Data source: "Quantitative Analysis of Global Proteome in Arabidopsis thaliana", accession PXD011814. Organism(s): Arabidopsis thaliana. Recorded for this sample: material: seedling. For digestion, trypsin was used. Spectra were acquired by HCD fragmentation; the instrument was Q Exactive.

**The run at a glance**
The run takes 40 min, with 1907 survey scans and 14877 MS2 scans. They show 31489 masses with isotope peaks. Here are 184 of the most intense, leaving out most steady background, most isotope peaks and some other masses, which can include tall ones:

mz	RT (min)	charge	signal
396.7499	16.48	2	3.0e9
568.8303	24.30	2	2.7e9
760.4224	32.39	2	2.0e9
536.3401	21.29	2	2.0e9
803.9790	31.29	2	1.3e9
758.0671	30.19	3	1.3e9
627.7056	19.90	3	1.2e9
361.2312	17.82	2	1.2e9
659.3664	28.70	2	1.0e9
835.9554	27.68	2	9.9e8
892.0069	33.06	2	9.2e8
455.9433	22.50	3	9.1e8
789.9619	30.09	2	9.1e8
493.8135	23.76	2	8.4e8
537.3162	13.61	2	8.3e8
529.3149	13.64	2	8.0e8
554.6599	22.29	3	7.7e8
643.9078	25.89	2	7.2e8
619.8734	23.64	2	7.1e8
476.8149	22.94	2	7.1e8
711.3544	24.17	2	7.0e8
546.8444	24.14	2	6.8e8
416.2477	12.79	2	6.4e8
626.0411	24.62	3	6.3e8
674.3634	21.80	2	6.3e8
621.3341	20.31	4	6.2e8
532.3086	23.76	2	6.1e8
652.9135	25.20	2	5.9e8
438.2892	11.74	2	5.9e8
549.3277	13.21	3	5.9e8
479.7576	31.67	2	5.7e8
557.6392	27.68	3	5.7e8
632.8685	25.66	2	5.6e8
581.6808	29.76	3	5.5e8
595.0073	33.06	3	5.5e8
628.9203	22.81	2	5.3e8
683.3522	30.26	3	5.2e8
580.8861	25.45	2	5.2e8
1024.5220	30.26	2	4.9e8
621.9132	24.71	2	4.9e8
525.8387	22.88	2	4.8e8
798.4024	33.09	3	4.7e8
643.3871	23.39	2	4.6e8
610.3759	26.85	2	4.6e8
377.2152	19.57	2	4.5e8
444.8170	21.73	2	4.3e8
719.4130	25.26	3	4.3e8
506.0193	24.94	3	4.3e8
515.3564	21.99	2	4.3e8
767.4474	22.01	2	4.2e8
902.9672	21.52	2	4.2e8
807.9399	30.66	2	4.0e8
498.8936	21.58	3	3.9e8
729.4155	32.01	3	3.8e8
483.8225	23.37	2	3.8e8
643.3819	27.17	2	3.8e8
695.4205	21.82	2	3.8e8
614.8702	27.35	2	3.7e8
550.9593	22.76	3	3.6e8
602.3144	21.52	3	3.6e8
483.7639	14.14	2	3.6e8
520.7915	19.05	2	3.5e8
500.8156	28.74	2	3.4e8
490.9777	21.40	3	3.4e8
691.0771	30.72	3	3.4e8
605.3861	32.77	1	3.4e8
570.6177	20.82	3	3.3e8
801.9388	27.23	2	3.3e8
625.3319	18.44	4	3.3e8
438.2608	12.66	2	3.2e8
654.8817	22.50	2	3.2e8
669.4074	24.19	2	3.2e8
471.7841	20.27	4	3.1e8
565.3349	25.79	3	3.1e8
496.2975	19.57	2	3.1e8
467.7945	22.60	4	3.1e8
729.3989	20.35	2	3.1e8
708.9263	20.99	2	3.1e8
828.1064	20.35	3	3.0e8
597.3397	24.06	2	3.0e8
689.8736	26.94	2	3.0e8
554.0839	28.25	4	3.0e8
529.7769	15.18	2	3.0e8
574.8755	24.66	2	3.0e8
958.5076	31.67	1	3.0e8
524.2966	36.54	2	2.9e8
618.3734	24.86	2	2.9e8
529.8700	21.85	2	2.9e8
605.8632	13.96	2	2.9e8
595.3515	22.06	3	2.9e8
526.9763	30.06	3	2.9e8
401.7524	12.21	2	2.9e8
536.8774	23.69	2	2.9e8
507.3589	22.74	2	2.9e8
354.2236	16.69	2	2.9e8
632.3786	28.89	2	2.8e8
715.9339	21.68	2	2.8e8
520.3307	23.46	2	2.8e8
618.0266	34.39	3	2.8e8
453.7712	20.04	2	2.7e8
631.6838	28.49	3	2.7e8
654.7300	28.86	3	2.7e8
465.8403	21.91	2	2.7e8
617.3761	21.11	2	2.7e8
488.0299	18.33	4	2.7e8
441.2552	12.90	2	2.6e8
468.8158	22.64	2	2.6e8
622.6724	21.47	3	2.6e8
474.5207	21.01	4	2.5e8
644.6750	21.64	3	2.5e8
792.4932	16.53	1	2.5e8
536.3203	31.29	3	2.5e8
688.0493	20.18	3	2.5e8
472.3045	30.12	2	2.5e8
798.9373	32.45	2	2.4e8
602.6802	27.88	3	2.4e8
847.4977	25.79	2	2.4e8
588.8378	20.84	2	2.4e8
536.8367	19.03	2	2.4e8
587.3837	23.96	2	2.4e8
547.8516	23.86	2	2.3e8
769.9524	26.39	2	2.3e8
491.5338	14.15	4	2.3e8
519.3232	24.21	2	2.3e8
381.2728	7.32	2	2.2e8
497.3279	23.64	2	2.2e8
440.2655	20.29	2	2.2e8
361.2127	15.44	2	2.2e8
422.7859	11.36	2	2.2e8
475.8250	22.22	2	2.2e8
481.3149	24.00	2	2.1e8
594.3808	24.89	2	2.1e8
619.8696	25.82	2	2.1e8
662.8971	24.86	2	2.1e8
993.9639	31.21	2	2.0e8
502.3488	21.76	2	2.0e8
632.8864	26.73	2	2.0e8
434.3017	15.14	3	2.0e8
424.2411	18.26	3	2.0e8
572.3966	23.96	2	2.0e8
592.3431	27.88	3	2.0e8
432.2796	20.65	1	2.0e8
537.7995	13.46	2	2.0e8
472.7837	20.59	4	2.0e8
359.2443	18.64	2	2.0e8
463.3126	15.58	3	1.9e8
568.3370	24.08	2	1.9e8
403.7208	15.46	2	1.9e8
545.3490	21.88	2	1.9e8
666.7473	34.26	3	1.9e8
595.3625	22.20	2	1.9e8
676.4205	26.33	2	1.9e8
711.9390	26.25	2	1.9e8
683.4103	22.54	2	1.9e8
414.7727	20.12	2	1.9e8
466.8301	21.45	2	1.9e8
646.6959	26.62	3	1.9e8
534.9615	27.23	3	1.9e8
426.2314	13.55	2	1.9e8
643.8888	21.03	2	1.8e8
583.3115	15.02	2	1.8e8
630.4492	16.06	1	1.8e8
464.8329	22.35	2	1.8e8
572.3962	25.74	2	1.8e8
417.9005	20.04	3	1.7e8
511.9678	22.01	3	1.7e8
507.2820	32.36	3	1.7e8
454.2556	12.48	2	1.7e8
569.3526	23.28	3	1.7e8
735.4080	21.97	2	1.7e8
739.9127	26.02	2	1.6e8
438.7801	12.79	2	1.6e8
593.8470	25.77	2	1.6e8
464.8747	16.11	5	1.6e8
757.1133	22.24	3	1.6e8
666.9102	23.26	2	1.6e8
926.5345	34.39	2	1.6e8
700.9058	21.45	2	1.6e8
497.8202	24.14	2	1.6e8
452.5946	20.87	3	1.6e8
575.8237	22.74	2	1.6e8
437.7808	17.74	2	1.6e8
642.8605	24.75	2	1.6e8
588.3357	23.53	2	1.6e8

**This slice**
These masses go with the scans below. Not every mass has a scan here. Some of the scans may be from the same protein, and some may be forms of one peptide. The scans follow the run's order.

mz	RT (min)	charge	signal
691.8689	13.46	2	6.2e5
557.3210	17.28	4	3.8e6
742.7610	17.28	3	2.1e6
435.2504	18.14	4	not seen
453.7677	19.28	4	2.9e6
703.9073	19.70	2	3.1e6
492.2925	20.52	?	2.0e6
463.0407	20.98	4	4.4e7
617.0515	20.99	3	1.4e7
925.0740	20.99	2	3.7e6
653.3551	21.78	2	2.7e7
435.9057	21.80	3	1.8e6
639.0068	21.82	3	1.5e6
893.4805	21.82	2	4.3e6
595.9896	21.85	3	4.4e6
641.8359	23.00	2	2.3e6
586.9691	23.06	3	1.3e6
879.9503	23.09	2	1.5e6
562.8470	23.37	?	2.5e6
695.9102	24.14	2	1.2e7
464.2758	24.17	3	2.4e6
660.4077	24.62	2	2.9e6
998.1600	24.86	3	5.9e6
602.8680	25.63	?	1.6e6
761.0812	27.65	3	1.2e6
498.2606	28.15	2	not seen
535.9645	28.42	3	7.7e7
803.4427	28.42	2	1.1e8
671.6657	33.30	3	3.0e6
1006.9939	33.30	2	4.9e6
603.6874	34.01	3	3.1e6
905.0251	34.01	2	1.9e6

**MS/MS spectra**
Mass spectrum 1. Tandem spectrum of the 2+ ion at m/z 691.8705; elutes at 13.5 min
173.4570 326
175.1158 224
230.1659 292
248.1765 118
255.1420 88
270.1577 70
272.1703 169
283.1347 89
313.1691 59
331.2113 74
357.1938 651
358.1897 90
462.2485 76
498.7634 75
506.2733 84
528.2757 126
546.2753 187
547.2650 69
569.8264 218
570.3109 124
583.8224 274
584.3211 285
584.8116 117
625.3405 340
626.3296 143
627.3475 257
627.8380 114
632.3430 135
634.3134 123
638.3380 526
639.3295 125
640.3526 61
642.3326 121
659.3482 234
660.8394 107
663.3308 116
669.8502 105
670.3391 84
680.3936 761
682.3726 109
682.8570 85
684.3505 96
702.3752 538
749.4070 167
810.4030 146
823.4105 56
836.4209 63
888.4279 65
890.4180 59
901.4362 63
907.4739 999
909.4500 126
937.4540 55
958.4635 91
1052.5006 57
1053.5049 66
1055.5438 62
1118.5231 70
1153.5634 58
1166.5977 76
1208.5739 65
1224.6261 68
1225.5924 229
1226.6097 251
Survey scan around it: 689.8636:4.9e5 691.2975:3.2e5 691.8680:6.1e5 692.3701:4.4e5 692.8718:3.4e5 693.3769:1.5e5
Proposed peptides: {"[TMT6plex]-TSTDTTTSIAR": "likely"}
Source protein: Calmodulin-binding receptor-like cytoplasmic kinase 2 (CRCK2, Q8VZJ9), if the peptide is right
Annotation: 230.1659: cleaved tag, 175.1158: y1, 749.4070: y7, 634.3134: b4, 682.8570: prec-H2O^2+, 331.2113: b1, 1053.5049: y10 isotope, 836.4209: b6, 1052.5006: y10, 937.4540: b7

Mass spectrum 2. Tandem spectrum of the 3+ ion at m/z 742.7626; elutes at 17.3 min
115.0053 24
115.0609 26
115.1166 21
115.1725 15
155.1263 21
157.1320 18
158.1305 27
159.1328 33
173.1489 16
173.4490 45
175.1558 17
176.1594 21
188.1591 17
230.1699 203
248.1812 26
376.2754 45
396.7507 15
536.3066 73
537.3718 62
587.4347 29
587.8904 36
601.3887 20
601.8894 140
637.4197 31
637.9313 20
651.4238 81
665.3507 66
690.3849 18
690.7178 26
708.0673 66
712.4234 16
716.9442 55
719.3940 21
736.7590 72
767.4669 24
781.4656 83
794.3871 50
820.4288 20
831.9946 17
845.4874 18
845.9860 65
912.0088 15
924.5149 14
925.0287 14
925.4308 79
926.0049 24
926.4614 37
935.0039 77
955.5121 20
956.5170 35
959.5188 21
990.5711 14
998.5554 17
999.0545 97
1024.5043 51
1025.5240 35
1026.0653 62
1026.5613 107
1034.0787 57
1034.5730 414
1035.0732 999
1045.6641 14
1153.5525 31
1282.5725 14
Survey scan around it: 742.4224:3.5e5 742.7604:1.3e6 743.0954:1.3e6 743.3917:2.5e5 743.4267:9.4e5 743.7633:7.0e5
Proposed peptides: {"[TMT6plex]-K[TMT6plex]K[TMT6plex]EEVMEEC[Carbamidomethyl]K[TMT6plex]": "near certain"}
Source protein: Tryptophan--tRNA ligase, chloroplastic/mitochondrial (OVA4, Q8RXE9)
Annotation: 230.1699: cleaved tag, 601.8894: b4^2+, 781.4656: b7^2+, 651.4238: b5^2+, 925.4308: y5, 536.3066: y2, 736.7590: prec-H2O^3+, 665.3507: y3, 845.9860: b8^2+, 537.3718: b3^2+, 716.9442: b6^2+, 1024.5043: y6, 794.3871: y4, 376.2754: y1, 1153.5525: y7, 587.4347: b1, 926.0049: b9^2+, 820.4288: y9^2+, 1282.5725: y8

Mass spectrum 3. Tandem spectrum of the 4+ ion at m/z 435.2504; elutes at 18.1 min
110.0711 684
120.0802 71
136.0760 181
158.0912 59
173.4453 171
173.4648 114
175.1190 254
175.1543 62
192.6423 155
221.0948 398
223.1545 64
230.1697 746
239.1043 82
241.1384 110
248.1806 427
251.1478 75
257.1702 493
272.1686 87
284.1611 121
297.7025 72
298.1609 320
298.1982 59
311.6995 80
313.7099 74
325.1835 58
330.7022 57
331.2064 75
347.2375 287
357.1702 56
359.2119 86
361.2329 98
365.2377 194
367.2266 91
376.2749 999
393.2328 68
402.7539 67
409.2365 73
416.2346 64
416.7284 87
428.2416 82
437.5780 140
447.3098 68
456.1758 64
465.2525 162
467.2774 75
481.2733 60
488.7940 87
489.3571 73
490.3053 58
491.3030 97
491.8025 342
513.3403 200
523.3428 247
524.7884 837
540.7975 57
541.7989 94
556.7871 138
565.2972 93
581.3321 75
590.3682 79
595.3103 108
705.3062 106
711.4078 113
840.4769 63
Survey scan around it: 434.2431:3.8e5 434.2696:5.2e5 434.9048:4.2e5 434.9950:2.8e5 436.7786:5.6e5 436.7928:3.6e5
Proposed peptides: {"[TMT6plex]-HNNVIPN[Deamidated]GHFK[TMT6plex] as its M+2 isotope": "very likely"}
Source protein: Large ribosomal subunit protein eL13z (RPL13B, P41127) (or a close relative)
Annotation: 376.2749: y1, 230.1697: cleaved tag, 110.0711: immonium H, 298.1609: b3^2+, 523.3428: y2, 465.2525: y6^2+, 241.1384: b2^2+, 595.3103: b3, 367.2266: b1, 416.7284: y5^2+, 359.2119: y4^2+, 331.2064: y3^2+ isotope, 120.0802: immonium F, 481.2733: b2, 330.7022: y3^2+

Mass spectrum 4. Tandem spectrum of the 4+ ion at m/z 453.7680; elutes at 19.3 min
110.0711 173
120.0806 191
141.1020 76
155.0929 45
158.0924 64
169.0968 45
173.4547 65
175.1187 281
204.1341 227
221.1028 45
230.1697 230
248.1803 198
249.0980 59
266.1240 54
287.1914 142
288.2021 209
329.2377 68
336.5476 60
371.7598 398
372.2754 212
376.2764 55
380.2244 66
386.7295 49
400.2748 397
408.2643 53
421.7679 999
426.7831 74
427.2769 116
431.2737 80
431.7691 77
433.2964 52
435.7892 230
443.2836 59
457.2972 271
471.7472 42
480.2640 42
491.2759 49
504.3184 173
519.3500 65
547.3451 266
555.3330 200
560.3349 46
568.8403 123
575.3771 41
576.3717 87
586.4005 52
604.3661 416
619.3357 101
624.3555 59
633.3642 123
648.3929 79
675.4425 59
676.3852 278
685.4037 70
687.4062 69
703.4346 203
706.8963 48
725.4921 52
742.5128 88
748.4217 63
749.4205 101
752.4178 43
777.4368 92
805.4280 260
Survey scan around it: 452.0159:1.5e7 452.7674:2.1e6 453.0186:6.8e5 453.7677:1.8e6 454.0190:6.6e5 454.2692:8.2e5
Proposed peptides: {"[TMT6plex]-GLFEEHQPLK[TMT6plex]R": "near certain"}
Source protein: Trafficking protein particle complex II-specific subunit 130 homolog (TRS130, F4K0C4)
Annotation: 371.7598: y4^2+, 400.2748: b2, 175.1187: y1, 676.3852: b4, 547.3451: b3, 805.4280: b5, 435.7892: y5^2+, 230.1697: cleaved tag, 120.0806: immonium F, 110.0711: immonium H, 504.3184: y6^2+, 287.1914: b1, 633.3642: y8^2+, 568.8403: y7^2+, 427.2769: y5-NH3^2+, 777.4368: a5, 742.5128: y4, 648.3929: a4, 519.3500: a3, 158.0924: y1-NH3, 336.5476: y6^3+, 624.3555: y8-H2O^2+, 266.1240: internal HQ, 725.4921: y4-NH3, 706.8963: y9^2+, 471.7472: b6^2+

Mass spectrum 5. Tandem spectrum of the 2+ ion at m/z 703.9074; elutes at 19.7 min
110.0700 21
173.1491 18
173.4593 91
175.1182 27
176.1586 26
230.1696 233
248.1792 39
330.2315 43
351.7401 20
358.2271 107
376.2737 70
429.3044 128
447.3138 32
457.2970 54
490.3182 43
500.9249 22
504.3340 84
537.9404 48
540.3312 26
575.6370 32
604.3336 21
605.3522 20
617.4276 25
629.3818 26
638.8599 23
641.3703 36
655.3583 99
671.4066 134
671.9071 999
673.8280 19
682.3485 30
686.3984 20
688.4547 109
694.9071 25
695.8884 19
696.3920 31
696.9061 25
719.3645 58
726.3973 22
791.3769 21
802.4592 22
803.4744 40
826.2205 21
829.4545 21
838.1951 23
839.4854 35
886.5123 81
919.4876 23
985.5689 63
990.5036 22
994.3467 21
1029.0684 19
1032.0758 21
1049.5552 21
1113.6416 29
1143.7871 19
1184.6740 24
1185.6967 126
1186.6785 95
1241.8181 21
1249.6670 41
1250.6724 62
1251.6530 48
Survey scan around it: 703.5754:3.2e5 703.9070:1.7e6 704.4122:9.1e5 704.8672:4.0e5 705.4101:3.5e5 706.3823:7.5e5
Proposed peptides: {"[TMT6plex]-QVM[Oxidation]DALGAK[TMT6plex]": "near certain"}
Source protein: Glyoxylate/hydroxypyruvate reductase A HPR2 (HPR2, Q9CA90)
Annotation: 671.9071: prec-CH4SO^2+, 230.1696: cleaved tag, 429.3044: a2, 688.4547: y5, 358.2271: b1, 655.3583: b4-CH4SO, 504.3340: y3, 376.2737: y1, 719.3645: b4, 457.2970: b2, 330.2315: a1, 803.4744: y6, 839.4854: b6-CH4SO, 447.3138: y2, 540.3312: b3-CH4SO, 617.4276: y4, 694.9071: prec-H2O^2+, 726.3973: b5-CH4SO, 604.3336: b3

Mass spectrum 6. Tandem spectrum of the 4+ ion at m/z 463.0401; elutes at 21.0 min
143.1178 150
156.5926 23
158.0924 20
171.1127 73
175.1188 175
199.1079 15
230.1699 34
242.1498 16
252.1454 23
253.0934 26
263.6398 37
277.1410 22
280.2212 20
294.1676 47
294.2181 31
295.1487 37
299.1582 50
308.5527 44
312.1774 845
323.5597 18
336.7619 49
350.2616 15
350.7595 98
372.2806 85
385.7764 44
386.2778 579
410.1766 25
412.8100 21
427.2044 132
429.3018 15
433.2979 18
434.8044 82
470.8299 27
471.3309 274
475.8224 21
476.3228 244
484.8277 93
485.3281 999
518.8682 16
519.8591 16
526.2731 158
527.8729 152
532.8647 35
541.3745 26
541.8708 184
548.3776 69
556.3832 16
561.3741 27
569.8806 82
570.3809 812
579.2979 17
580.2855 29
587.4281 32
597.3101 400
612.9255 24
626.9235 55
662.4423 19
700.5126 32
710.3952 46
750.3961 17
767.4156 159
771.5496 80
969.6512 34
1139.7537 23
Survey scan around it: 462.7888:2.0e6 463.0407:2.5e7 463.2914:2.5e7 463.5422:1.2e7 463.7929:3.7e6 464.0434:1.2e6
Proposed peptides: {"[TMT6plex]-K[TMT6plex]LAPTIGIAVDHR": "near certain"}
Source protein: Large ribosomal subunit protein eL13z (RPL13B, P41127)
Annotation: 485.3281: b5^2+, 312.1774: y2, 570.3809: b7^2+, 386.2778: b3^2+, 597.3101: y5, 476.3228: b5-H2O^2+, 541.8708: b6^2+, 175.1188: y1, 767.4156: y7, 526.2731: y4, 143.1178: internal IG-CO, 427.2044: y3, 350.7595: b2^2+, 434.8044: b4^2+, 771.5496: b3, 171.1127: internal IG, 626.9235: b8^2+, 299.1582: y5^2+, 294.1676: y8^3+, 710.3952: y6, 263.6398: y4^2+, 295.1487: y2-NH3, 532.8647: b6-H2O^2+, 230.1699: cleaved tag, 969.6512: b5, 700.5126: b2, 587.4281: b1, 294.2181: b1^2+, 580.2855: y5-NH3, 561.3741: b7-H2O^2+, 253.0934: internal DH, 410.1766: y3-NH3, 1139.7537: b7, 156.5926: y2^2+, 158.0924: y1-NH3, 662.4423: b9^2+, 579.2979: y5-H2O, 750.3961: y7-NH3, 242.1498: internal GIA, 199.1079: internal PT

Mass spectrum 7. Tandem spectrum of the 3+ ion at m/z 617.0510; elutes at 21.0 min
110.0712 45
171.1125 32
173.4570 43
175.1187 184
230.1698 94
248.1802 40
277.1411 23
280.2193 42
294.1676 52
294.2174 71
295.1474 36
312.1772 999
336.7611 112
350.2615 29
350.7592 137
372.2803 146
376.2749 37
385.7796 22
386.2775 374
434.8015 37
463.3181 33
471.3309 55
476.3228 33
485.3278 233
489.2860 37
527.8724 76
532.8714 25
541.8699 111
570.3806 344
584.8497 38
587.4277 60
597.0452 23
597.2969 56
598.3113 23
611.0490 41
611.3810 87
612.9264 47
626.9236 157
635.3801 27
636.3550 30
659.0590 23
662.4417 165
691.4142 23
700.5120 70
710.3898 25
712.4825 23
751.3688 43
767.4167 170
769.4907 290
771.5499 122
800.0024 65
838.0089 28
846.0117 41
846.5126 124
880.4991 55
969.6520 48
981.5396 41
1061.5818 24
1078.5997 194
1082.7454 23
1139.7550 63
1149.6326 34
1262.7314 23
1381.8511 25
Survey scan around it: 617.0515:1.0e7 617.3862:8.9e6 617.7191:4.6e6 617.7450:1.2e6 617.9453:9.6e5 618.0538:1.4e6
Same neutral mass as scan 6, at another charge and at about the same time. The peaks in common include scan 6's b7, b7^2+, b8^2+, b9^2+, y1, y2, y6 and y7.
Proposed peptides: {"[TMT6plex]-K[TMT6plex]LAPTIGIAVDHR": "near certain"}
Source protein: Large ribosomal subunit protein eL13z (RPL13B, P41127)
Annotation: 312.1772: y2, 386.2775: b3^2+, 570.3806: b7^2+, 769.4907: b11^2+, 485.3278: b5^2+, 1078.5997: y10, 175.1187: y1, 767.4167: y7, 662.4417: b9^2+, 626.9236: b8^2+, 350.7592: b2^2+, 771.5499: b3, 541.8699: b6^2+, 230.1698: cleaved tag, 611.3810: prec-NH3^3+, 294.2174: b1^2+, 700.5120: b2, 1139.7550: b7, 587.4277: b1, 880.4991: y8, 294.1676: y2-H2O, 969.6520: b5, 110.0712: immonium H, 611.0490: prec-H2O^3+, 981.5396: y9, 434.8015: b4^2+, 295.1474: y2-NH3, 1149.6326: y11, 476.3228: b5-H2O^2+, 171.1125: internal IG, 710.3898: y6, 1061.5818: y10-NH3, 1262.7314: y12

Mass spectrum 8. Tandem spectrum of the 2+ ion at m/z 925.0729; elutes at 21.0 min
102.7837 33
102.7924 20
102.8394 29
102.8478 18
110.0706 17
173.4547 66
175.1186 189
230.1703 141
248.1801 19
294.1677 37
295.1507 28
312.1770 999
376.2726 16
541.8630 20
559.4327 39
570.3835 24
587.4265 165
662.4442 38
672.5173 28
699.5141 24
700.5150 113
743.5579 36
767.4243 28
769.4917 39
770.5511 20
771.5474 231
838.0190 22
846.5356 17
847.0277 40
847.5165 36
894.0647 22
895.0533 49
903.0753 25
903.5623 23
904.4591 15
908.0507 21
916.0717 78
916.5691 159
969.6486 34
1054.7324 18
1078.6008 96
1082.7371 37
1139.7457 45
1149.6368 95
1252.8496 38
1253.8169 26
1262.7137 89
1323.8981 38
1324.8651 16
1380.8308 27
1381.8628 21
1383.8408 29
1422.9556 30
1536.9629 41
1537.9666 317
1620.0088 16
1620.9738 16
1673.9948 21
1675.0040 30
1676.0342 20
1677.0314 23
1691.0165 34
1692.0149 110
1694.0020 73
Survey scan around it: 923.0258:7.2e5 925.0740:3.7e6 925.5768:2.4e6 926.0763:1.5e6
Same neutral mass as scan 6, at another charge and at about the same time. The peaks in common include scan 6's b5, b6^2+, b7, b7^2+, b9^2+, y1, y2 and y7.
Proposed peptides: {"[TMT6plex]-K[TMT6plex]LAPTIGIAVDHR": "near certain"}
Source protein: Large ribosomal subunit protein eL13z (RPL13B, P41127)
Annotation: 312.1770: y2, 1537.9666: b11, 771.5474: b3, 175.1186: y1, 587.4265: b1, 916.5691: prec-NH3^2+, 230.1703: cleaved tag, 700.5150: b2, 1078.6008: y10, 1149.6368: y11, 1262.7137: y12, 916.0717: prec-H2O^2+, 1139.7457: b7, 769.4917: b11^2+, 559.4327: a1, 1252.8496: b8, 1323.8981: b9, 662.4442: b9^2+, 294.1677: y2-H2O, 1082.7371: b6, 743.5579: a3, 969.6486: b5, 1675.0040: b12, 1422.9556: b10, 295.1507: y2-NH3, 767.4243: y7, 672.5173: a2, 570.3835: b7^2+, 838.0190: b12^2+, 541.8630: b6^2+, 1054.7324: a6, 110.0706: immonium H

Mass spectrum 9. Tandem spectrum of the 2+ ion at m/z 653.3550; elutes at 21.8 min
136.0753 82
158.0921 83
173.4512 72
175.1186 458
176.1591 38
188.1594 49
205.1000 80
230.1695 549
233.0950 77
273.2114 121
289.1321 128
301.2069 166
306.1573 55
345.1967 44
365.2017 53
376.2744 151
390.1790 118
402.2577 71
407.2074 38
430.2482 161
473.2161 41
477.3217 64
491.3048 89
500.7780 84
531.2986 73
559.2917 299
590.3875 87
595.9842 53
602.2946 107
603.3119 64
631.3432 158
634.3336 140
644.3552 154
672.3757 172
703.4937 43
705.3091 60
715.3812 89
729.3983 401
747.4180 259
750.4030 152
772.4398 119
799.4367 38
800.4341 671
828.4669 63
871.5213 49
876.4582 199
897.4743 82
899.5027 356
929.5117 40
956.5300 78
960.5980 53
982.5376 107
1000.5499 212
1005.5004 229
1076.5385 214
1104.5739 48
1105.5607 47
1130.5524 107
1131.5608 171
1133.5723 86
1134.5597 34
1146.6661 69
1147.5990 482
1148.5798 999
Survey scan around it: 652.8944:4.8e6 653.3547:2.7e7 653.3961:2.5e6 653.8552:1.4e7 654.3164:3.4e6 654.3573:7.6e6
Proposed peptides: {"[TMT6plex]-AEELGAVTMR": "near certain"}
Source protein: Tryptophan--tRNA ligase, chloroplastic/mitochondrial (OVA4, Q8RXE9)
Annotation: 800.4341: b6, 230.1695: cleaved tag, 175.1186: y1, 729.3983: b5, 899.5027: b7, 559.2917: b3, 747.4180: y7, 1005.5004: y9, 1000.5499: b8, 876.4582: y8, 672.3757: b4, 301.2069: b1, 430.2482: b2, 644.3552: prec-H2O^2+, 634.3336: y6, 289.1321: y2-NH3, 273.2114: a1, 772.4398: a6, 390.1790: y3-NH3, 982.5376: b8-H2O, 158.0921: y1-NH3, 205.1000: internal TM-CO, 233.0950: internal TM, 531.2986: a3, 402.2577: a2, 306.1573: y2, 407.2074: y3

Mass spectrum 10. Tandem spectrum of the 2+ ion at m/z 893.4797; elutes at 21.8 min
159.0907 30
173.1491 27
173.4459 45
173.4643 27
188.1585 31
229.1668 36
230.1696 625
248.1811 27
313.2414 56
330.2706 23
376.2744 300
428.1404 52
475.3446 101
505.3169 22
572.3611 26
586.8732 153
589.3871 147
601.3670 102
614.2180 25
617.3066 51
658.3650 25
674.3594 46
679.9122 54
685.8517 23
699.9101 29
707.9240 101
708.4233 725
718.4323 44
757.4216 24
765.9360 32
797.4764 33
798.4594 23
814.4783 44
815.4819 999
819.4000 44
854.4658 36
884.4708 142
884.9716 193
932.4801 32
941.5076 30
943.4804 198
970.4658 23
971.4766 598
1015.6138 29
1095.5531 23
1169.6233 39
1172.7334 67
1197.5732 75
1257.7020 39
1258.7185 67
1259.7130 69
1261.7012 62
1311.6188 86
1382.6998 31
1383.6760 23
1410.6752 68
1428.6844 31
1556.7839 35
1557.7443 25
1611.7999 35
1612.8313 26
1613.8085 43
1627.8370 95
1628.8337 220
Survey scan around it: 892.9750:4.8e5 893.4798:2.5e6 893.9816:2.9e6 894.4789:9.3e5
Proposed peptides: {"[TMT6plex]-NSADTTIYSVEK[TMT6plex]": "very likely"}
Source protein: Heat shock 70 kDa protein 9, mitochondrial (HSP70-9, Q8GUM2)
Annotation: 230.1696: cleaved tag, 376.2744: y1, 884.9716: prec-NH3^2+, 884.4708: prec-H2O^2+, 1410.6752: b11, 617.3066: b4, 819.4000: b6, 854.4658: y5, 932.4801: b7, 1382.6998: a11, 1095.5531: b8, 505.3169: y2

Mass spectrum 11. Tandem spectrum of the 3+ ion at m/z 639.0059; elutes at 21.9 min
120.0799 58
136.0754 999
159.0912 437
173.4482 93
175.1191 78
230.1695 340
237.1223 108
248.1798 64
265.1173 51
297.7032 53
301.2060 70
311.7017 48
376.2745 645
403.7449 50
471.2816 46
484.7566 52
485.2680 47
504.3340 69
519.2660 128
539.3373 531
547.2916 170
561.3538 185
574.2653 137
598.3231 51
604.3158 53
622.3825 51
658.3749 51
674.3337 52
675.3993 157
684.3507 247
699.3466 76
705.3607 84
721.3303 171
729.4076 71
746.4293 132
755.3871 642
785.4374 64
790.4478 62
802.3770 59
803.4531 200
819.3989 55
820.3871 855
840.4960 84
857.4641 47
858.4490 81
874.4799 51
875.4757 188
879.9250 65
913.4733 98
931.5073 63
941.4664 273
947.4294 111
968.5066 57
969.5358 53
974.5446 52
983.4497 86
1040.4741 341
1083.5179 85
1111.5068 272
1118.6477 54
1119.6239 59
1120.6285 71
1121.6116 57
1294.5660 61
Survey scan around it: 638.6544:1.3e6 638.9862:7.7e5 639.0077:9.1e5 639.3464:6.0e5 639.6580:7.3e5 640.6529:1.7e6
Proposed peptides: {"[TMT6plex]-APNGDAWVEANGQK[TMT6plex]": "near certain"}
Source protein: Heat shock 70 kDa protein 9, mitochondrial (HSP70-9, Q8GUM2)
Annotation: 376.2745: y1, 755.3871: b6, 159.0912: immonium W, 230.1695: cleaved tag, 941.4664: b7, 684.3507: b5, 875.4757: y6, 561.3538: y3, 675.3993: y4, 746.4293: y5, 913.4733: a7, 858.4490: y6-NH3, 729.4076: y5-NH3, 301.2060: b1, 504.3340: y2, 974.5446: y7, 658.3749: y4-NH3, 857.4641: y6-H2O

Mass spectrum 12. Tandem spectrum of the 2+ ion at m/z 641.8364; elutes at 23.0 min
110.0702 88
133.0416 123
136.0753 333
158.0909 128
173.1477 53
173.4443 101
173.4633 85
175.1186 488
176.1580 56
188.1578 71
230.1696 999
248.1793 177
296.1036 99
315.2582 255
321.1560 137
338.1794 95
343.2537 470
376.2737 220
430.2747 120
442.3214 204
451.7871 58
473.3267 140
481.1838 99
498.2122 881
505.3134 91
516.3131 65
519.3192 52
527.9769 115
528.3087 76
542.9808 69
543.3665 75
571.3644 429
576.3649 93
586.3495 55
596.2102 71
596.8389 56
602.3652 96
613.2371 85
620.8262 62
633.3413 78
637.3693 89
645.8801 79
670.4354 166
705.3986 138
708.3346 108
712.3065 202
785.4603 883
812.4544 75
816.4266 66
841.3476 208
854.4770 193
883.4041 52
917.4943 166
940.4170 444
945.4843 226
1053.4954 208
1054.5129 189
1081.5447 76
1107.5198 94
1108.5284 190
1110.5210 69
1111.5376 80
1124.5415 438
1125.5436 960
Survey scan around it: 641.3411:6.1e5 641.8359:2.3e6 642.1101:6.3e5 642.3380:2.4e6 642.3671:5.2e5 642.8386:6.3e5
Proposed peptides: {"[TMT6plex]-LVEVDC[Carbamidomethyl]YR": "near certain"}
Source protein: Small ribosomal subunit protein uS13m (RPS13, Q9CA19)
Annotation: 230.1696: cleaved tag, 785.4603: b5, 498.2122: y3, 175.1186: y1, 343.2537: b1, 940.4170: y7, 571.3644: b3, 136.0753: immonium Y, 315.2582: a1, 945.4843: b6, 841.3476: y6, 442.3214: b2, 712.3065: y5, 917.4943: a6, 670.4354: b4, 321.1560: y2-NH3, 158.0909: y1-NH3, 133.0416: immonium C(cam), 481.1838: y3-NH3, 338.1794: y2, 613.2371: y4, 543.3665: a3, 596.2102: y4-NH3

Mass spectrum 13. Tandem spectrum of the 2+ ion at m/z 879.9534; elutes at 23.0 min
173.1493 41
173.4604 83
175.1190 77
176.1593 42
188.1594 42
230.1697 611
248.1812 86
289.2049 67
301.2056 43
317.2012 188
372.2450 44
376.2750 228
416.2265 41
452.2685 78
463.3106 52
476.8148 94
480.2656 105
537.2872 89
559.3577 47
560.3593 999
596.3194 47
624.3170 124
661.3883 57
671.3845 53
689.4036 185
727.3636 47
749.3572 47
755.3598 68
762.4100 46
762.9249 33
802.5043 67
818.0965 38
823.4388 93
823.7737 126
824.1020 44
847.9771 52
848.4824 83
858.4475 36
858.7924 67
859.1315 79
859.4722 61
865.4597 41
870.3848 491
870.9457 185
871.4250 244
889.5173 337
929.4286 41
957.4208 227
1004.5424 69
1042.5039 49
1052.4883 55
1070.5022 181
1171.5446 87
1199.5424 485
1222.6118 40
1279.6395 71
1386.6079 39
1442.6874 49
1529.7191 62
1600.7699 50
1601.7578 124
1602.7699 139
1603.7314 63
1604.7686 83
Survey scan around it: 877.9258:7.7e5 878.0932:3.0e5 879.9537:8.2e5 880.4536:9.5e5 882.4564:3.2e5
Proposed peptides: {"[TMT6plex]-SYGSMDSLEPSK[TMT6plex]": "near certain"}
Source protein: AT5G14540 protein (At5g14540, B9DHK3)
Annotation: 560.3593: y3, 230.1697: cleaved tag, 870.3848: b6, 1199.5424: b9, 889.5173: y6, 376.2750: y1, 957.4208: b7, 317.2012: b1, 689.4036: y4, 870.9457: prec-H2O^2+, 1070.5022: b8, 624.3170: b4, 480.2656: b2, 537.2872: b3, 1171.5446: a9, 452.2685: a2, 1279.6395: y10, 1004.5424: y7, 755.3598: b5, 289.2049: a1, 1052.4883: b8-H2O, 671.3845: y4-H2O, 463.3106: y2, 1042.5039: a8, 1442.6874: y11, 596.3194: a4, 727.3636: a5, 1222.6118: y9

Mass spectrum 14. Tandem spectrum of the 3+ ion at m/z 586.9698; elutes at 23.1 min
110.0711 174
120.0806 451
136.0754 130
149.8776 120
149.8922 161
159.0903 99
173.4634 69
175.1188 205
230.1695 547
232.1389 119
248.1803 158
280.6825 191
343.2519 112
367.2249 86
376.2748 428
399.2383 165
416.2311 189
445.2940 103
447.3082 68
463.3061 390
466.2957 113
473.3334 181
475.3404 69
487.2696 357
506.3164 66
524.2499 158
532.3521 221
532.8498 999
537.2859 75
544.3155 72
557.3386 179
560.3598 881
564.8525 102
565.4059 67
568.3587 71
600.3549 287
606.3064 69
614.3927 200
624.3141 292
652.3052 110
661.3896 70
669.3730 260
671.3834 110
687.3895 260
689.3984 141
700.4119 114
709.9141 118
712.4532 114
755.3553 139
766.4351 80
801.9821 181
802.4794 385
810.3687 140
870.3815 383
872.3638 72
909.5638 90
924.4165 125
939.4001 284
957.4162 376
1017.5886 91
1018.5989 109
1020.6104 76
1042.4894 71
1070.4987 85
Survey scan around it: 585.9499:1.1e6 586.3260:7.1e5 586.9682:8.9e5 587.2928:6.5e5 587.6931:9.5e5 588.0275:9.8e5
The same neutral mass as scan 13, at another charge and at about the same time. Recurring here: scan 13's b5, b6, b7, b8, y1, y2, y3 and y4.
Proposed peptides: {"[TMT6plex]-SYGSMDSLEPSK[TMT6plex]": "near certain"}
Source protein: AT5G14540 protein (At5g14540, B9DHK3)
Annotation: 560.3598: y3, 230.1695: cleaved tag, 376.2748: y1, 463.3061: y2, 802.4794: y5, 870.3815: b6, 957.4162: b7, 624.3141: b4, 939.4001: b7-H2O, 280.6825: y3^2+, 689.3984: y4, 755.3553: b5, 136.0754: immonium Y, 671.3834: y4-H2O, 445.2940: y2-H2O, 1070.4987: b8, 537.2859: b3, 606.3064: b4-H2O
Likely also present: [TMT6plex]-DAALSFNGTQYEGR [z=3] - 175.1188: y1, 232.1389: y2, 416.2311: b2, 487.2696: b3, 600.3549: b4, 652.3052: y5, 687.3895: b5, 810.3687: y7, 924.4165: y8

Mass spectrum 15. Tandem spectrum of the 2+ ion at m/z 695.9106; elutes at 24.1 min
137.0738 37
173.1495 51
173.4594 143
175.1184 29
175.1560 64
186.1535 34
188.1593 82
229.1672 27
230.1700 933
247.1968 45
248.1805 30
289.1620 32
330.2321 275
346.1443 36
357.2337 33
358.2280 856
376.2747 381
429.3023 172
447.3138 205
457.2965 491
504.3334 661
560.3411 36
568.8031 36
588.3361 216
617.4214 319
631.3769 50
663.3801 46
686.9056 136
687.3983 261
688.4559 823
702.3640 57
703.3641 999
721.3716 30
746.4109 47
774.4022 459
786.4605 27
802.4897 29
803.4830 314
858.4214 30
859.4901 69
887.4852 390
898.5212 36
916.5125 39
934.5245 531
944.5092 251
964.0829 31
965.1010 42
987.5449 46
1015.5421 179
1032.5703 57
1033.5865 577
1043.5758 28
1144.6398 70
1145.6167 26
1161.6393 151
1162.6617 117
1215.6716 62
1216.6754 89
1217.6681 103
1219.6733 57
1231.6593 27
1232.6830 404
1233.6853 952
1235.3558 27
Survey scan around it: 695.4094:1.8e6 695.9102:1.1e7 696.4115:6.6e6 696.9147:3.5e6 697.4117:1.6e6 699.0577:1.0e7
Relative to scan 5, this peptide measures about 15.99 Da lighter. Shared peaks include scan 5's b1, b2, y1, y2, y3, y4, y5 and y6. Shifted by that mass: that scan's b3 to 588.3361, b4 to 703.3641.
Proposed peptides: {"[TMT6plex]-QVMDALGAK[TMT6plex]": "near certain"}
Source protein: Glyoxylate/hydroxypyruvate reductase A HPR2 (HPR2, Q9CA90)
Annotation: 703.3641: b4, 230.1700: cleaved tag, 358.2280: b1, 688.4559: y5, 504.3334: y3, 1033.5865: y8, 934.5245: y7, 457.2965: b2, 774.4022: b5, 887.4852: b6, 376.2747: y1, 617.4214: y4, 803.4830: y6, 330.2321: a1, 687.3983: prec-NH3^2+, 944.5092: b7, 588.3361: b3, 447.3138: y2, 1015.5421: b8, 429.3023: a2, 686.9056: prec-H2O^2+, 859.4901: a6, 746.4109: a5, 987.5449: a8, 916.5125: y7-H2O, 346.1443: internal VMD, 560.3411: a3, 786.4605: y6-NH3

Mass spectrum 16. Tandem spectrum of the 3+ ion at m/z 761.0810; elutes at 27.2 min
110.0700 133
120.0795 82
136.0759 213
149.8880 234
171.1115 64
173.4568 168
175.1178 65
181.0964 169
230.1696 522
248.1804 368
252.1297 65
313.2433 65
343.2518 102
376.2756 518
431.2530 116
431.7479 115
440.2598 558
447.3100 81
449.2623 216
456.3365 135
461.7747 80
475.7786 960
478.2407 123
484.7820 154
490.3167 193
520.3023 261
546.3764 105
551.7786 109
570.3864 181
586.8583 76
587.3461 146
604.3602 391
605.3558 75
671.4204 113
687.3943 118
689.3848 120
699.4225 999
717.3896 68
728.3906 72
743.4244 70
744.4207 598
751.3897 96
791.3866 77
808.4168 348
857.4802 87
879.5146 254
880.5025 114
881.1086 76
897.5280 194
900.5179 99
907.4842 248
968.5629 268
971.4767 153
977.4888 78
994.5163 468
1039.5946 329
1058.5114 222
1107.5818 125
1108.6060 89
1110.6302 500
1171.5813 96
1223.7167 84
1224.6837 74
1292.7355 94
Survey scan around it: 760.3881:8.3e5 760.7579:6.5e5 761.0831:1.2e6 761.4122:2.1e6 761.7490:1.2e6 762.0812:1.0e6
Proposed peptides: {"[TMT6plex]-IINEPTAAALSYGM[Oxidation]NNK[TMT6plex]": "near certain"}
Source protein: Heat shock 70 kDa protein 9, mitochondrial (HSP70-9, Q8GUM2)
Annotation: 699.4225: b4, 744.4207: y5-CH4SO, 230.1696: cleaved tag, 376.2756: y1, 1110.6302: b9, 994.5163: y7-CH4SO, 604.3602: y3, 808.4168: y5, 1039.5946: b8, 968.5629: b7, 879.5146: b6-H2O, 907.4842: y6-CH4SO, 1058.5114: y7, 136.0759: immonium Y, 897.5280: b6, 490.3167: y2, 570.3864: b3, 971.4767: y6, 456.3365: b2, 687.3943: y4-CH4SO, 880.5025: b6-NH3, 343.2518: b1, 751.3897: y4, 1171.5813: y8, 1292.7355: b11-H2O, 1223.7167: b10, 791.3866: y5-NH3

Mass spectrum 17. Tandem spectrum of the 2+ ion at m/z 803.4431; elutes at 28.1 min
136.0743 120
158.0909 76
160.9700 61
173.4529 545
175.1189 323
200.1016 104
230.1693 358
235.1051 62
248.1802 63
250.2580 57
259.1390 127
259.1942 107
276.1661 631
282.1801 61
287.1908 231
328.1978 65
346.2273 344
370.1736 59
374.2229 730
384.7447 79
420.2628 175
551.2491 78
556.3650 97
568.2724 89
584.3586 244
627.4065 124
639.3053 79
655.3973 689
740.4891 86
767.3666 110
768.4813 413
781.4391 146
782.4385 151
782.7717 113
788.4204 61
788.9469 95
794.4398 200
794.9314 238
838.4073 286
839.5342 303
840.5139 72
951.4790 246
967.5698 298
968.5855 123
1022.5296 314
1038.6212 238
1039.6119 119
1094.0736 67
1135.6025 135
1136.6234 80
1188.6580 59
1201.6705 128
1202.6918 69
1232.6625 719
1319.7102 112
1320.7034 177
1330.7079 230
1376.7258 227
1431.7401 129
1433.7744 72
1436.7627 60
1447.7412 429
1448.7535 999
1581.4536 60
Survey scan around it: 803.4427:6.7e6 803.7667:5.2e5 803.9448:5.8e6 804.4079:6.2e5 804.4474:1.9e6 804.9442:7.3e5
Proposed peptides: {"[TMT6plex]-GSPLALAQAYETR": "near certain"}
Source protein: Porphobilinogen deaminase, chloroplastic (HEMC, Q43316)
Annotation: 374.2229: b2, 1232.6625: y11, 655.3973: b5, 276.1661: y2, 768.4813: b6, 230.1693: cleaved tag, 346.2273: a2, 175.1189: y1, 1022.5296: y9, 839.5342: b7, 967.5698: b8, 838.4073: y7, 951.4790: y8, 584.3586: b4, 1038.6212: b9, 794.9314: prec-NH3^2+, 287.1908: b1, 1330.7079: b11, 794.4398: prec-H2O^2+, 1320.7034: y12 isotope, 1135.6025: y10, 1431.7401: b12, 1201.6705: b10, 259.1390: y2-NH3, 136.0743: immonium Y, 1319.7102: y12, 767.3666: y6, 259.1942: a1, 200.1016: internal AQ, 556.3650: a4, 568.2724: y4, 740.4891: a6, 639.3053: y5, 551.2491: y4-NH3, 158.0909: y1-NH3, 235.1051: internal AY, 282.1801: internal PLA

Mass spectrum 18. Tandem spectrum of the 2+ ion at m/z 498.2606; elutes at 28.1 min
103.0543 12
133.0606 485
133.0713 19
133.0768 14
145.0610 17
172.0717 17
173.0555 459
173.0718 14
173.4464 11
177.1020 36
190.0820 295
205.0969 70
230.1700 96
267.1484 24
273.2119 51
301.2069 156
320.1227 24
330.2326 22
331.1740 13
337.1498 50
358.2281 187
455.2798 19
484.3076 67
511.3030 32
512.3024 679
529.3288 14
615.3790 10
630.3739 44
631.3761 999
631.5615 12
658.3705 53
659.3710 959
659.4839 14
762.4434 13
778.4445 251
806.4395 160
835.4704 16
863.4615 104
Proposed peptides: {"[TMT6plex]-AGPGFFGN": "near certain"}
Source protein: Porphobilinogen deaminase, chloroplastic (HEMC, Q43316)
Annotation: 631.3761: a5, 659.3710: b5, 512.3024: b4, 133.0606: y1, 173.0555: y2-NH3, 190.0820: y2, 778.4445: a6, 358.2281: b2, 806.4395: b6, 301.2069: b1, 863.4615: b7, 230.1700: cleaved tag, 205.0969: internal GF, 484.3076: a4, 273.2119: a1, 337.1498: y3, 177.1020: internal GF-CO, 320.1227: y3-NH3, 330.2326: a2, 455.2798: b3, 172.0717: y2-H2O, 835.4704: a7

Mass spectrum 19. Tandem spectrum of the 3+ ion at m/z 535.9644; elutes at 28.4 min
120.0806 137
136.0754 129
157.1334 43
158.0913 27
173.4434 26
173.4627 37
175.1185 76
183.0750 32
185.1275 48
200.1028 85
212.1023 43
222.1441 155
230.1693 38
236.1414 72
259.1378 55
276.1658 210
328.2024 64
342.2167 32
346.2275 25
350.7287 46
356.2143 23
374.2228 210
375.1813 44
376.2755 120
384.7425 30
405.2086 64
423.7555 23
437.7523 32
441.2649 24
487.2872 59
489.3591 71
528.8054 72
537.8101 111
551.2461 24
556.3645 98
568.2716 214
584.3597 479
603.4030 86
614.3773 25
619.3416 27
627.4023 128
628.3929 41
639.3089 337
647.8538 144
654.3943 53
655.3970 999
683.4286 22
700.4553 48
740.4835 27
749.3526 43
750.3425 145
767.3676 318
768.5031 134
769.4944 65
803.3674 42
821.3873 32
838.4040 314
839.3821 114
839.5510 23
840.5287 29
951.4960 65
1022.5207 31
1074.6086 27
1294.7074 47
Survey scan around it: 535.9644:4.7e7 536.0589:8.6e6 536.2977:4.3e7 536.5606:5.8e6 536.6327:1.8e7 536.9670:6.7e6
The same neutral mass as scan 17, in a different charge state and at about the same time. The peaks in common include scan 17's y1, y2, y4, y5, y6, y7, y8 and y9.
Proposed peptides: {"[TMT6plex]-GSPLALAQAYETR": "near certain"}
Source protein: Porphobilinogen deaminase, chloroplastic (HEMC, Q43316)
Annotation: 655.3970: b5, 584.3597: b4, 639.3089: y5, 767.3676: y6, 838.4040: y7, 568.2716: y4, 276.1658: y2, 374.2228: b2, 750.3425: y6-NH3, 136.0754: immonium Y, 627.4023: a5, 556.3645: a4, 200.1028: internal AQ, 175.1185: y1, 951.4960: y8, 405.2086: y3, 259.1378: y2-NH3, 185.1275: internal LA, 375.1813: y6-H2O^2+, 157.1334: internal LA-CO, 749.3526: y6-H2O, 230.1693: cleaved tag, 1022.5207: y9, 158.0913: y1-NH3, 346.2275: a2, 551.2461: y4-NH3, 356.2143: b2-H2O

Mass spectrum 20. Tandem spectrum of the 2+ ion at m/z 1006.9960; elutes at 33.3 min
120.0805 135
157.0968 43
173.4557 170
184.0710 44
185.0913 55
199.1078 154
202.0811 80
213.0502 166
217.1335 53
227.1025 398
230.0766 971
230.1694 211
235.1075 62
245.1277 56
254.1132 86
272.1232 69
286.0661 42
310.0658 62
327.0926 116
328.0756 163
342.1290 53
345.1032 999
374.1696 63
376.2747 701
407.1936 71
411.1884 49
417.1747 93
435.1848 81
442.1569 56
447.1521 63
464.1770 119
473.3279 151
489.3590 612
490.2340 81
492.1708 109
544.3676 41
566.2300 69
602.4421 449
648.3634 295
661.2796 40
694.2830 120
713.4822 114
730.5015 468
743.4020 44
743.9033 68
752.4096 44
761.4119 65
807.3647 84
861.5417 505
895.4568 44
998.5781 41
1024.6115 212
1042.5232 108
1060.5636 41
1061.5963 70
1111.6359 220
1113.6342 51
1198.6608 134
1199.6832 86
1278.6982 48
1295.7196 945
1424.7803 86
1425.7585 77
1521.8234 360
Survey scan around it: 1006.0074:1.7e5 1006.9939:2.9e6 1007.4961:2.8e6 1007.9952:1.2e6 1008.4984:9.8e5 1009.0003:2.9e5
Proposed peptides: {"NDDFPEPSSYMQLLK[TMT6plex]": "near certain"}
Source protein: hypothetical protein (AT9943_LOCUS12109, A0A7G2EQP0)
Annotation: 345.1032: b3, 230.0766: b2, 1295.7196: y9, 376.2747: y1, 489.3590: y2, 861.5417: y5, 730.5015: y4, 602.4421: y3, 227.1025: internal PE, 1521.8234: y11, 648.3634: y9^2+, 1111.6359: y7, 1024.6115: y6, 230.1694: cleaved tag, 213.0502: b2-NH3, 328.0756: b3-NH3, 199.1078: internal PE-CO, 120.0805: immonium F, 1198.6608: y8, 694.2830: internal PSSYMQ, 464.1770: a4, 327.0926: b3-H2O, 492.1708: b4, 254.1132: internal PSS-H2O, 435.1848: internal PSSY, 202.0811: a2, 272.1232: internal PSS, 566.2300: internal PSSYM, 761.4119: y11^2+, 374.1696: internal FPE, 245.1277: internal FP, 185.0913: internal PS, 217.1335: internal FP-CO, 411.1884: internal PEPS, 1278.6982: y9-NH3, 752.4096: y11-H2O^2+, 157.0968: internal PS-CO, 661.2796: internal PEPSSY

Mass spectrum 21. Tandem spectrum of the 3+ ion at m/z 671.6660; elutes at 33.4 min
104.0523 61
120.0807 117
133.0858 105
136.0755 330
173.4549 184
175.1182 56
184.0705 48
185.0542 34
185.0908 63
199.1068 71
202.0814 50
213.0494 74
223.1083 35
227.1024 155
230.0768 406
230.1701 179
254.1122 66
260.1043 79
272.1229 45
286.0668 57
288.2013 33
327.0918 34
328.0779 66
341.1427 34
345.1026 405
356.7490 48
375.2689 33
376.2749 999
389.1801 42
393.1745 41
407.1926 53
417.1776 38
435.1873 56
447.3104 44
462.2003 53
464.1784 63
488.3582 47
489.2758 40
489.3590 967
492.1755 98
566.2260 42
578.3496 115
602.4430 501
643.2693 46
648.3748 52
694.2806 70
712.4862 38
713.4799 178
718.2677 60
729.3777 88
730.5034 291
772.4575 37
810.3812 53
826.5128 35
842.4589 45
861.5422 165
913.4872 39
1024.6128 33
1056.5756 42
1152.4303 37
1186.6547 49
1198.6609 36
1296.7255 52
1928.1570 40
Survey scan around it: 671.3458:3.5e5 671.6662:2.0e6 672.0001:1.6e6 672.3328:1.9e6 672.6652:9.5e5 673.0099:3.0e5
Same neutral mass as scan 20, at another charge and at about the same time. The peaks in common include that scan's y1, y2, y3, y4, y5, y6, y8 and y9^2+.
Proposed peptides: {"NDDFPEPSSYMQLLK[TMT6plex]": "near certain"}
Source protein: hypothetical protein (AT9943_LOCUS12109, A0A7G2EQP0)
Annotation: 376.2749: y1, 489.3590: y2, 602.4430: y3, 230.0768: b2, 345.1026: b3, 136.0755: immonium Y, 730.5034: y4, 230.1701: cleaved tag, 713.4799: y4-NH3, 861.5422: y5, 227.1024: internal PE, 120.0807: immonium F, 492.1755: b4, 260.1043: internal MQ, 213.0494: b2-NH3, 199.1068: internal PE-CO, 694.2806: internal PSSYMQ, 328.0779: b3-NH3, 254.1122: internal PSS-H2O, 185.0908: internal PS, 464.1784: a4, 104.0523: immonium M, 718.2677: b6, 435.1873: internal PSSY, 648.3748: y9^2+, 202.0814: a2, 272.1229: internal PSS, 566.2260: internal PSSYM, 712.4862: y4-H2O, 1152.4303: b10, 1198.6609: y8, 327.0918: b3-H2O, 1024.6128: y6

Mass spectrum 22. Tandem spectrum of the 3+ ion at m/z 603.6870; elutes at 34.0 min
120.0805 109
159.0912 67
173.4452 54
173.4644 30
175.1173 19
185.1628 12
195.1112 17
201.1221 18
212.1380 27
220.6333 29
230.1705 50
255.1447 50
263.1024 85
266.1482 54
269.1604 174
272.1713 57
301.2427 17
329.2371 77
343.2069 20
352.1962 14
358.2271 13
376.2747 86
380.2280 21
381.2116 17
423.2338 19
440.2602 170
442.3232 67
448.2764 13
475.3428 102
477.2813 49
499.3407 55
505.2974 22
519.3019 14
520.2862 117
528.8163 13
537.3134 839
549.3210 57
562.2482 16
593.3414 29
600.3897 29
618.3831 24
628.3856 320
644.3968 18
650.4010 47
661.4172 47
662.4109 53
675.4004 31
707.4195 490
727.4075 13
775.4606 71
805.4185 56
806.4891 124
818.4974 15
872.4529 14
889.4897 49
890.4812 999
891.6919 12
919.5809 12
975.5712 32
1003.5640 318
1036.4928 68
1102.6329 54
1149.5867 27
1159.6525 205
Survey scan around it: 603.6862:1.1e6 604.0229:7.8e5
Proposed peptides: {"[TMT6plex]-VLGEFDLVGIPPAPR": "near certain"}
Source protein: Heat shock 70 kDa protein 9, mitochondrial (HSP70-9, Q8GUM2)
Annotation: 890.4812: b6, 537.3134: y5, 707.4195: y7, 628.3856: b4, 1003.5640: b7, 1159.6525: b9, 269.1604: y5^2+, 440.2602: y4, 806.4891: y8, 520.2862: y5-NH3, 120.0805: immonium F, 263.1024: internal FD, 329.2371: b1, 775.4606: b5, 442.3232: b2, 272.1713: y2, 499.3407: b3, 1102.6329: b8, 266.1482: internal PPA, 255.1447: y2-NH3, 230.1705: cleaved tag, 650.4010: y6, 975.5712: a7, 220.6333: y4^2+, 600.3897: a4, 343.2069: y3, 423.2338: y4-NH3, 175.1173: y1, 301.2427: a1, 195.1112: internal PP, 919.5809: y9
Likely also present: [TMT6plex]-FATILNDPDLASFR [z=3] - 448.2764: b2, 549.3210: b3, 593.3414: y5, 662.4109: b4, 805.4185: y7

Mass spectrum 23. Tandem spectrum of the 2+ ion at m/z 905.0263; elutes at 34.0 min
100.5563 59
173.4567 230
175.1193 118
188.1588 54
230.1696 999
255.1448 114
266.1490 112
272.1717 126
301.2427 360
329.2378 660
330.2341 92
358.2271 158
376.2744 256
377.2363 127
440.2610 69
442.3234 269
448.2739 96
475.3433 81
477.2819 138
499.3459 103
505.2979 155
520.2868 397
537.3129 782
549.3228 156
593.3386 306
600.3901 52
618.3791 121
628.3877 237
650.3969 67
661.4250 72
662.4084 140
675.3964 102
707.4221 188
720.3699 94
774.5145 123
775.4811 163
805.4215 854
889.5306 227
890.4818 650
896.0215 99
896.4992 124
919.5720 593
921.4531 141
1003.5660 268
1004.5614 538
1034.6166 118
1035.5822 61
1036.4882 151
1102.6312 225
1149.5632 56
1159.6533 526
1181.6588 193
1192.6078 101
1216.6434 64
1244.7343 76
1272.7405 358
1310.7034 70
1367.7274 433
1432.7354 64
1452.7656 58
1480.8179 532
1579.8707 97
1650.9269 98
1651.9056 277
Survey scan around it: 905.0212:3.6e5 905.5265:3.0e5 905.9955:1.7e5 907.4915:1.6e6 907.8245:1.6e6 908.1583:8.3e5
Same neutral mass as scan 22, at another charge and at about the same time. Recurring here: scan 22's b9, y1, y2, y4, y5, y6, y7 and y9.
Proposed peptides: {"[TMT6plex]-VLGEFDLVGIPPAPR": "near certain"}
Source protein: Heat shock 70 kDa protein 9, mitochondrial (HSP70-9, Q8GUM2)
Annotation: 230.1696: cleaved tag, 537.3129: y5, 329.2378: b1, 890.4818: b6, 919.5720: y9, 1480.8179: y14, 1159.6533: b9, 1367.7274: y13, 520.2868: y5-NH3, 301.2427: a1, 1272.7405: b10, 442.3234: b2, 1003.5660: b7, 628.3877: b4, 1102.6312: b8, 1181.6588: y11, 707.4221: y7, 272.1717: y2, 175.1193: y1, 255.1448: y2-NH3, 266.1490: internal PPA, 499.3459: b3, 896.0215: prec-H2O^2+, 1310.7034: y12, 440.2610: y4, 650.3969: y6, 600.3901: a4
Likely also present: [TMT6plex]-FATILNDPDLASFR [z=2] - 448.2739: b2, 549.3228: b3, 593.3386: y5, 662.4084: b4, 805.4215: y7, 889.5306: b6, 1004.5614: b7, 1216.6434: b9, 1432.7354: y13

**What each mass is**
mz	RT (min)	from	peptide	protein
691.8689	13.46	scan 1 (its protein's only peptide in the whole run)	[TMT6plex]-TSTDTTTSIAR (uncertain)	CRCK2, if the peptide is right (rests on one peptide)
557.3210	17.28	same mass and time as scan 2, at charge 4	[TMT6plex]-K[TMT6plex]K[TMT6plex]EEVMEEC[Carbamidomethyl]K[TMT6plex]	OVA4
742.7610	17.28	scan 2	[TMT6plex]-K[TMT6plex]K[TMT6plex]EEVMEEC[Carbamidomethyl]K[TMT6plex]	OVA4
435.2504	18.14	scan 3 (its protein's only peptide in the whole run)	[TMT6plex]-HNNVIPN[Deamidated]GHFK[TMT6plex] as its M+2 isotope	RPL13B (or a close relative) (rests on one peptide)
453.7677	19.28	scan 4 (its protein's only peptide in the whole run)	[TMT6plex]-GLFEEHQPLK[TMT6plex]R	TRS130 (rests on one peptide)
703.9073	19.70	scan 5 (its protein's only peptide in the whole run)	[TMT6plex]-QVM[Oxidation]DALGAK[TMT6plex]	HPR2 (rests on one peptide)
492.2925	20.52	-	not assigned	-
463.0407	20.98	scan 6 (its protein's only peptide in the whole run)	[TMT6plex]-K[TMT6plex]LAPTIGIAVDHR	RPL13B (rests on one peptide)
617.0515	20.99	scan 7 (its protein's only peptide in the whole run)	[TMT6plex]-K[TMT6plex]LAPTIGIAVDHR	RPL13B (rests on one peptide)
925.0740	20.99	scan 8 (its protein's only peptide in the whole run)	[TMT6plex]-K[TMT6plex]LAPTIGIAVDHR	RPL13B (rests on one peptide)
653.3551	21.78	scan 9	[TMT6plex]-AEELGAVTMR	OVA4
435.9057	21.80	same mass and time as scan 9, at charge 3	[TMT6plex]-AEELGAVTMR	OVA4
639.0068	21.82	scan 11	[TMT6plex]-APNGDAWVEANGQK[TMT6plex]	HSP70-9
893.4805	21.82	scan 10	[TMT6plex]-NSADTTIYSVEK[TMT6plex]	HSP70-9
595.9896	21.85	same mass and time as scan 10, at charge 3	[TMT6plex]-NSADTTIYSVEK[TMT6plex]	HSP70-9
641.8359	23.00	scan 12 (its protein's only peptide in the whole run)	[TMT6plex]-LVEVDC[Carbamidomethyl]YR	RPS13 (rests on one peptide)
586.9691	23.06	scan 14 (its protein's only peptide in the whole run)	[TMT6plex]-SYGSMDSLEPSK[TMT6plex]	AT5G14540 protein (B9DHK3) (rests on one peptide)
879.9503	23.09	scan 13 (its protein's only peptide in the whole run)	[TMT6plex]-SYGSMDSLEPSK[TMT6plex]	AT5G14540 protein (B9DHK3) (rests on one peptide)
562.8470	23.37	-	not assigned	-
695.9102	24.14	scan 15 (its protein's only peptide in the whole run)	[TMT6plex]-QVMDALGAK[TMT6plex]	HPR2 (rests on one peptide)
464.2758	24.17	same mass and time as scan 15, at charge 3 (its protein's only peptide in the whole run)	[TMT6plex]-QVMDALGAK[TMT6plex]	HPR2 (rests on one peptide)
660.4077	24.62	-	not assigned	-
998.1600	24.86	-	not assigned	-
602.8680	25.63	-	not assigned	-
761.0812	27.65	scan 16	[TMT6plex]-IINEPTAAALSYGM[Oxidation]NNK[TMT6plex]	HSP70-9
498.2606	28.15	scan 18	[TMT6plex]-AGPGFFGN	HEMC
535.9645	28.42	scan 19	[TMT6plex]-GSPLALAQAYETR	HEMC
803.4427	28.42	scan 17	[TMT6plex]-GSPLALAQAYETR	HEMC
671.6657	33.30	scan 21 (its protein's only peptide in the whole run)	NDDFPEPSSYMQLLK[TMT6plex]	hypothetical protein (A0A7G2EQP0) (rests on one peptide)
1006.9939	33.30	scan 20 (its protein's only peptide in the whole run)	NDDFPEPSSYMQLLK[TMT6plex]	hypothetical protein (A0A7G2EQP0) (rests on one peptide)
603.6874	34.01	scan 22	[TMT6plex]-VLGEFDLVGIPPAPR	HSP70-9
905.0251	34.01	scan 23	[TMT6plex]-VLGEFDLVGIPPAPR	HSP70-9

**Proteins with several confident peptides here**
- Scans 2 and 9: 2 peptides of Tryptophan--tRNA ligase, chloroplastic/mitochondrial (OVA4, Q8RXE9). These scans cover residues 329-338 and 385-394 of its 408 residues.
- Scans 3, 6, 7 and 8: 2 peptides of Large ribosomal subunit protein eL13z (RPL13B, P41127). These scans cover residues 3-13 and 87-99 of its 206 residues. 1 of the peptides could also come from a close relative.
- Scans 10, 11, 16, 22 and 23: 4 peptides of Heat shock 70 kDa protein 9, mitochondrial (HSP70-9, Q8GUM2). These scans cover residues 146-159, 218-234, 497-511 and 581-592 of its 682 residues.
- Scans 17, 18 and 19: 2 peptides of Porphobilinogen deaminase, chloroplastic (HEMC, Q43316). These scans cover residues 81-93 and 375-382 of its 382 residues.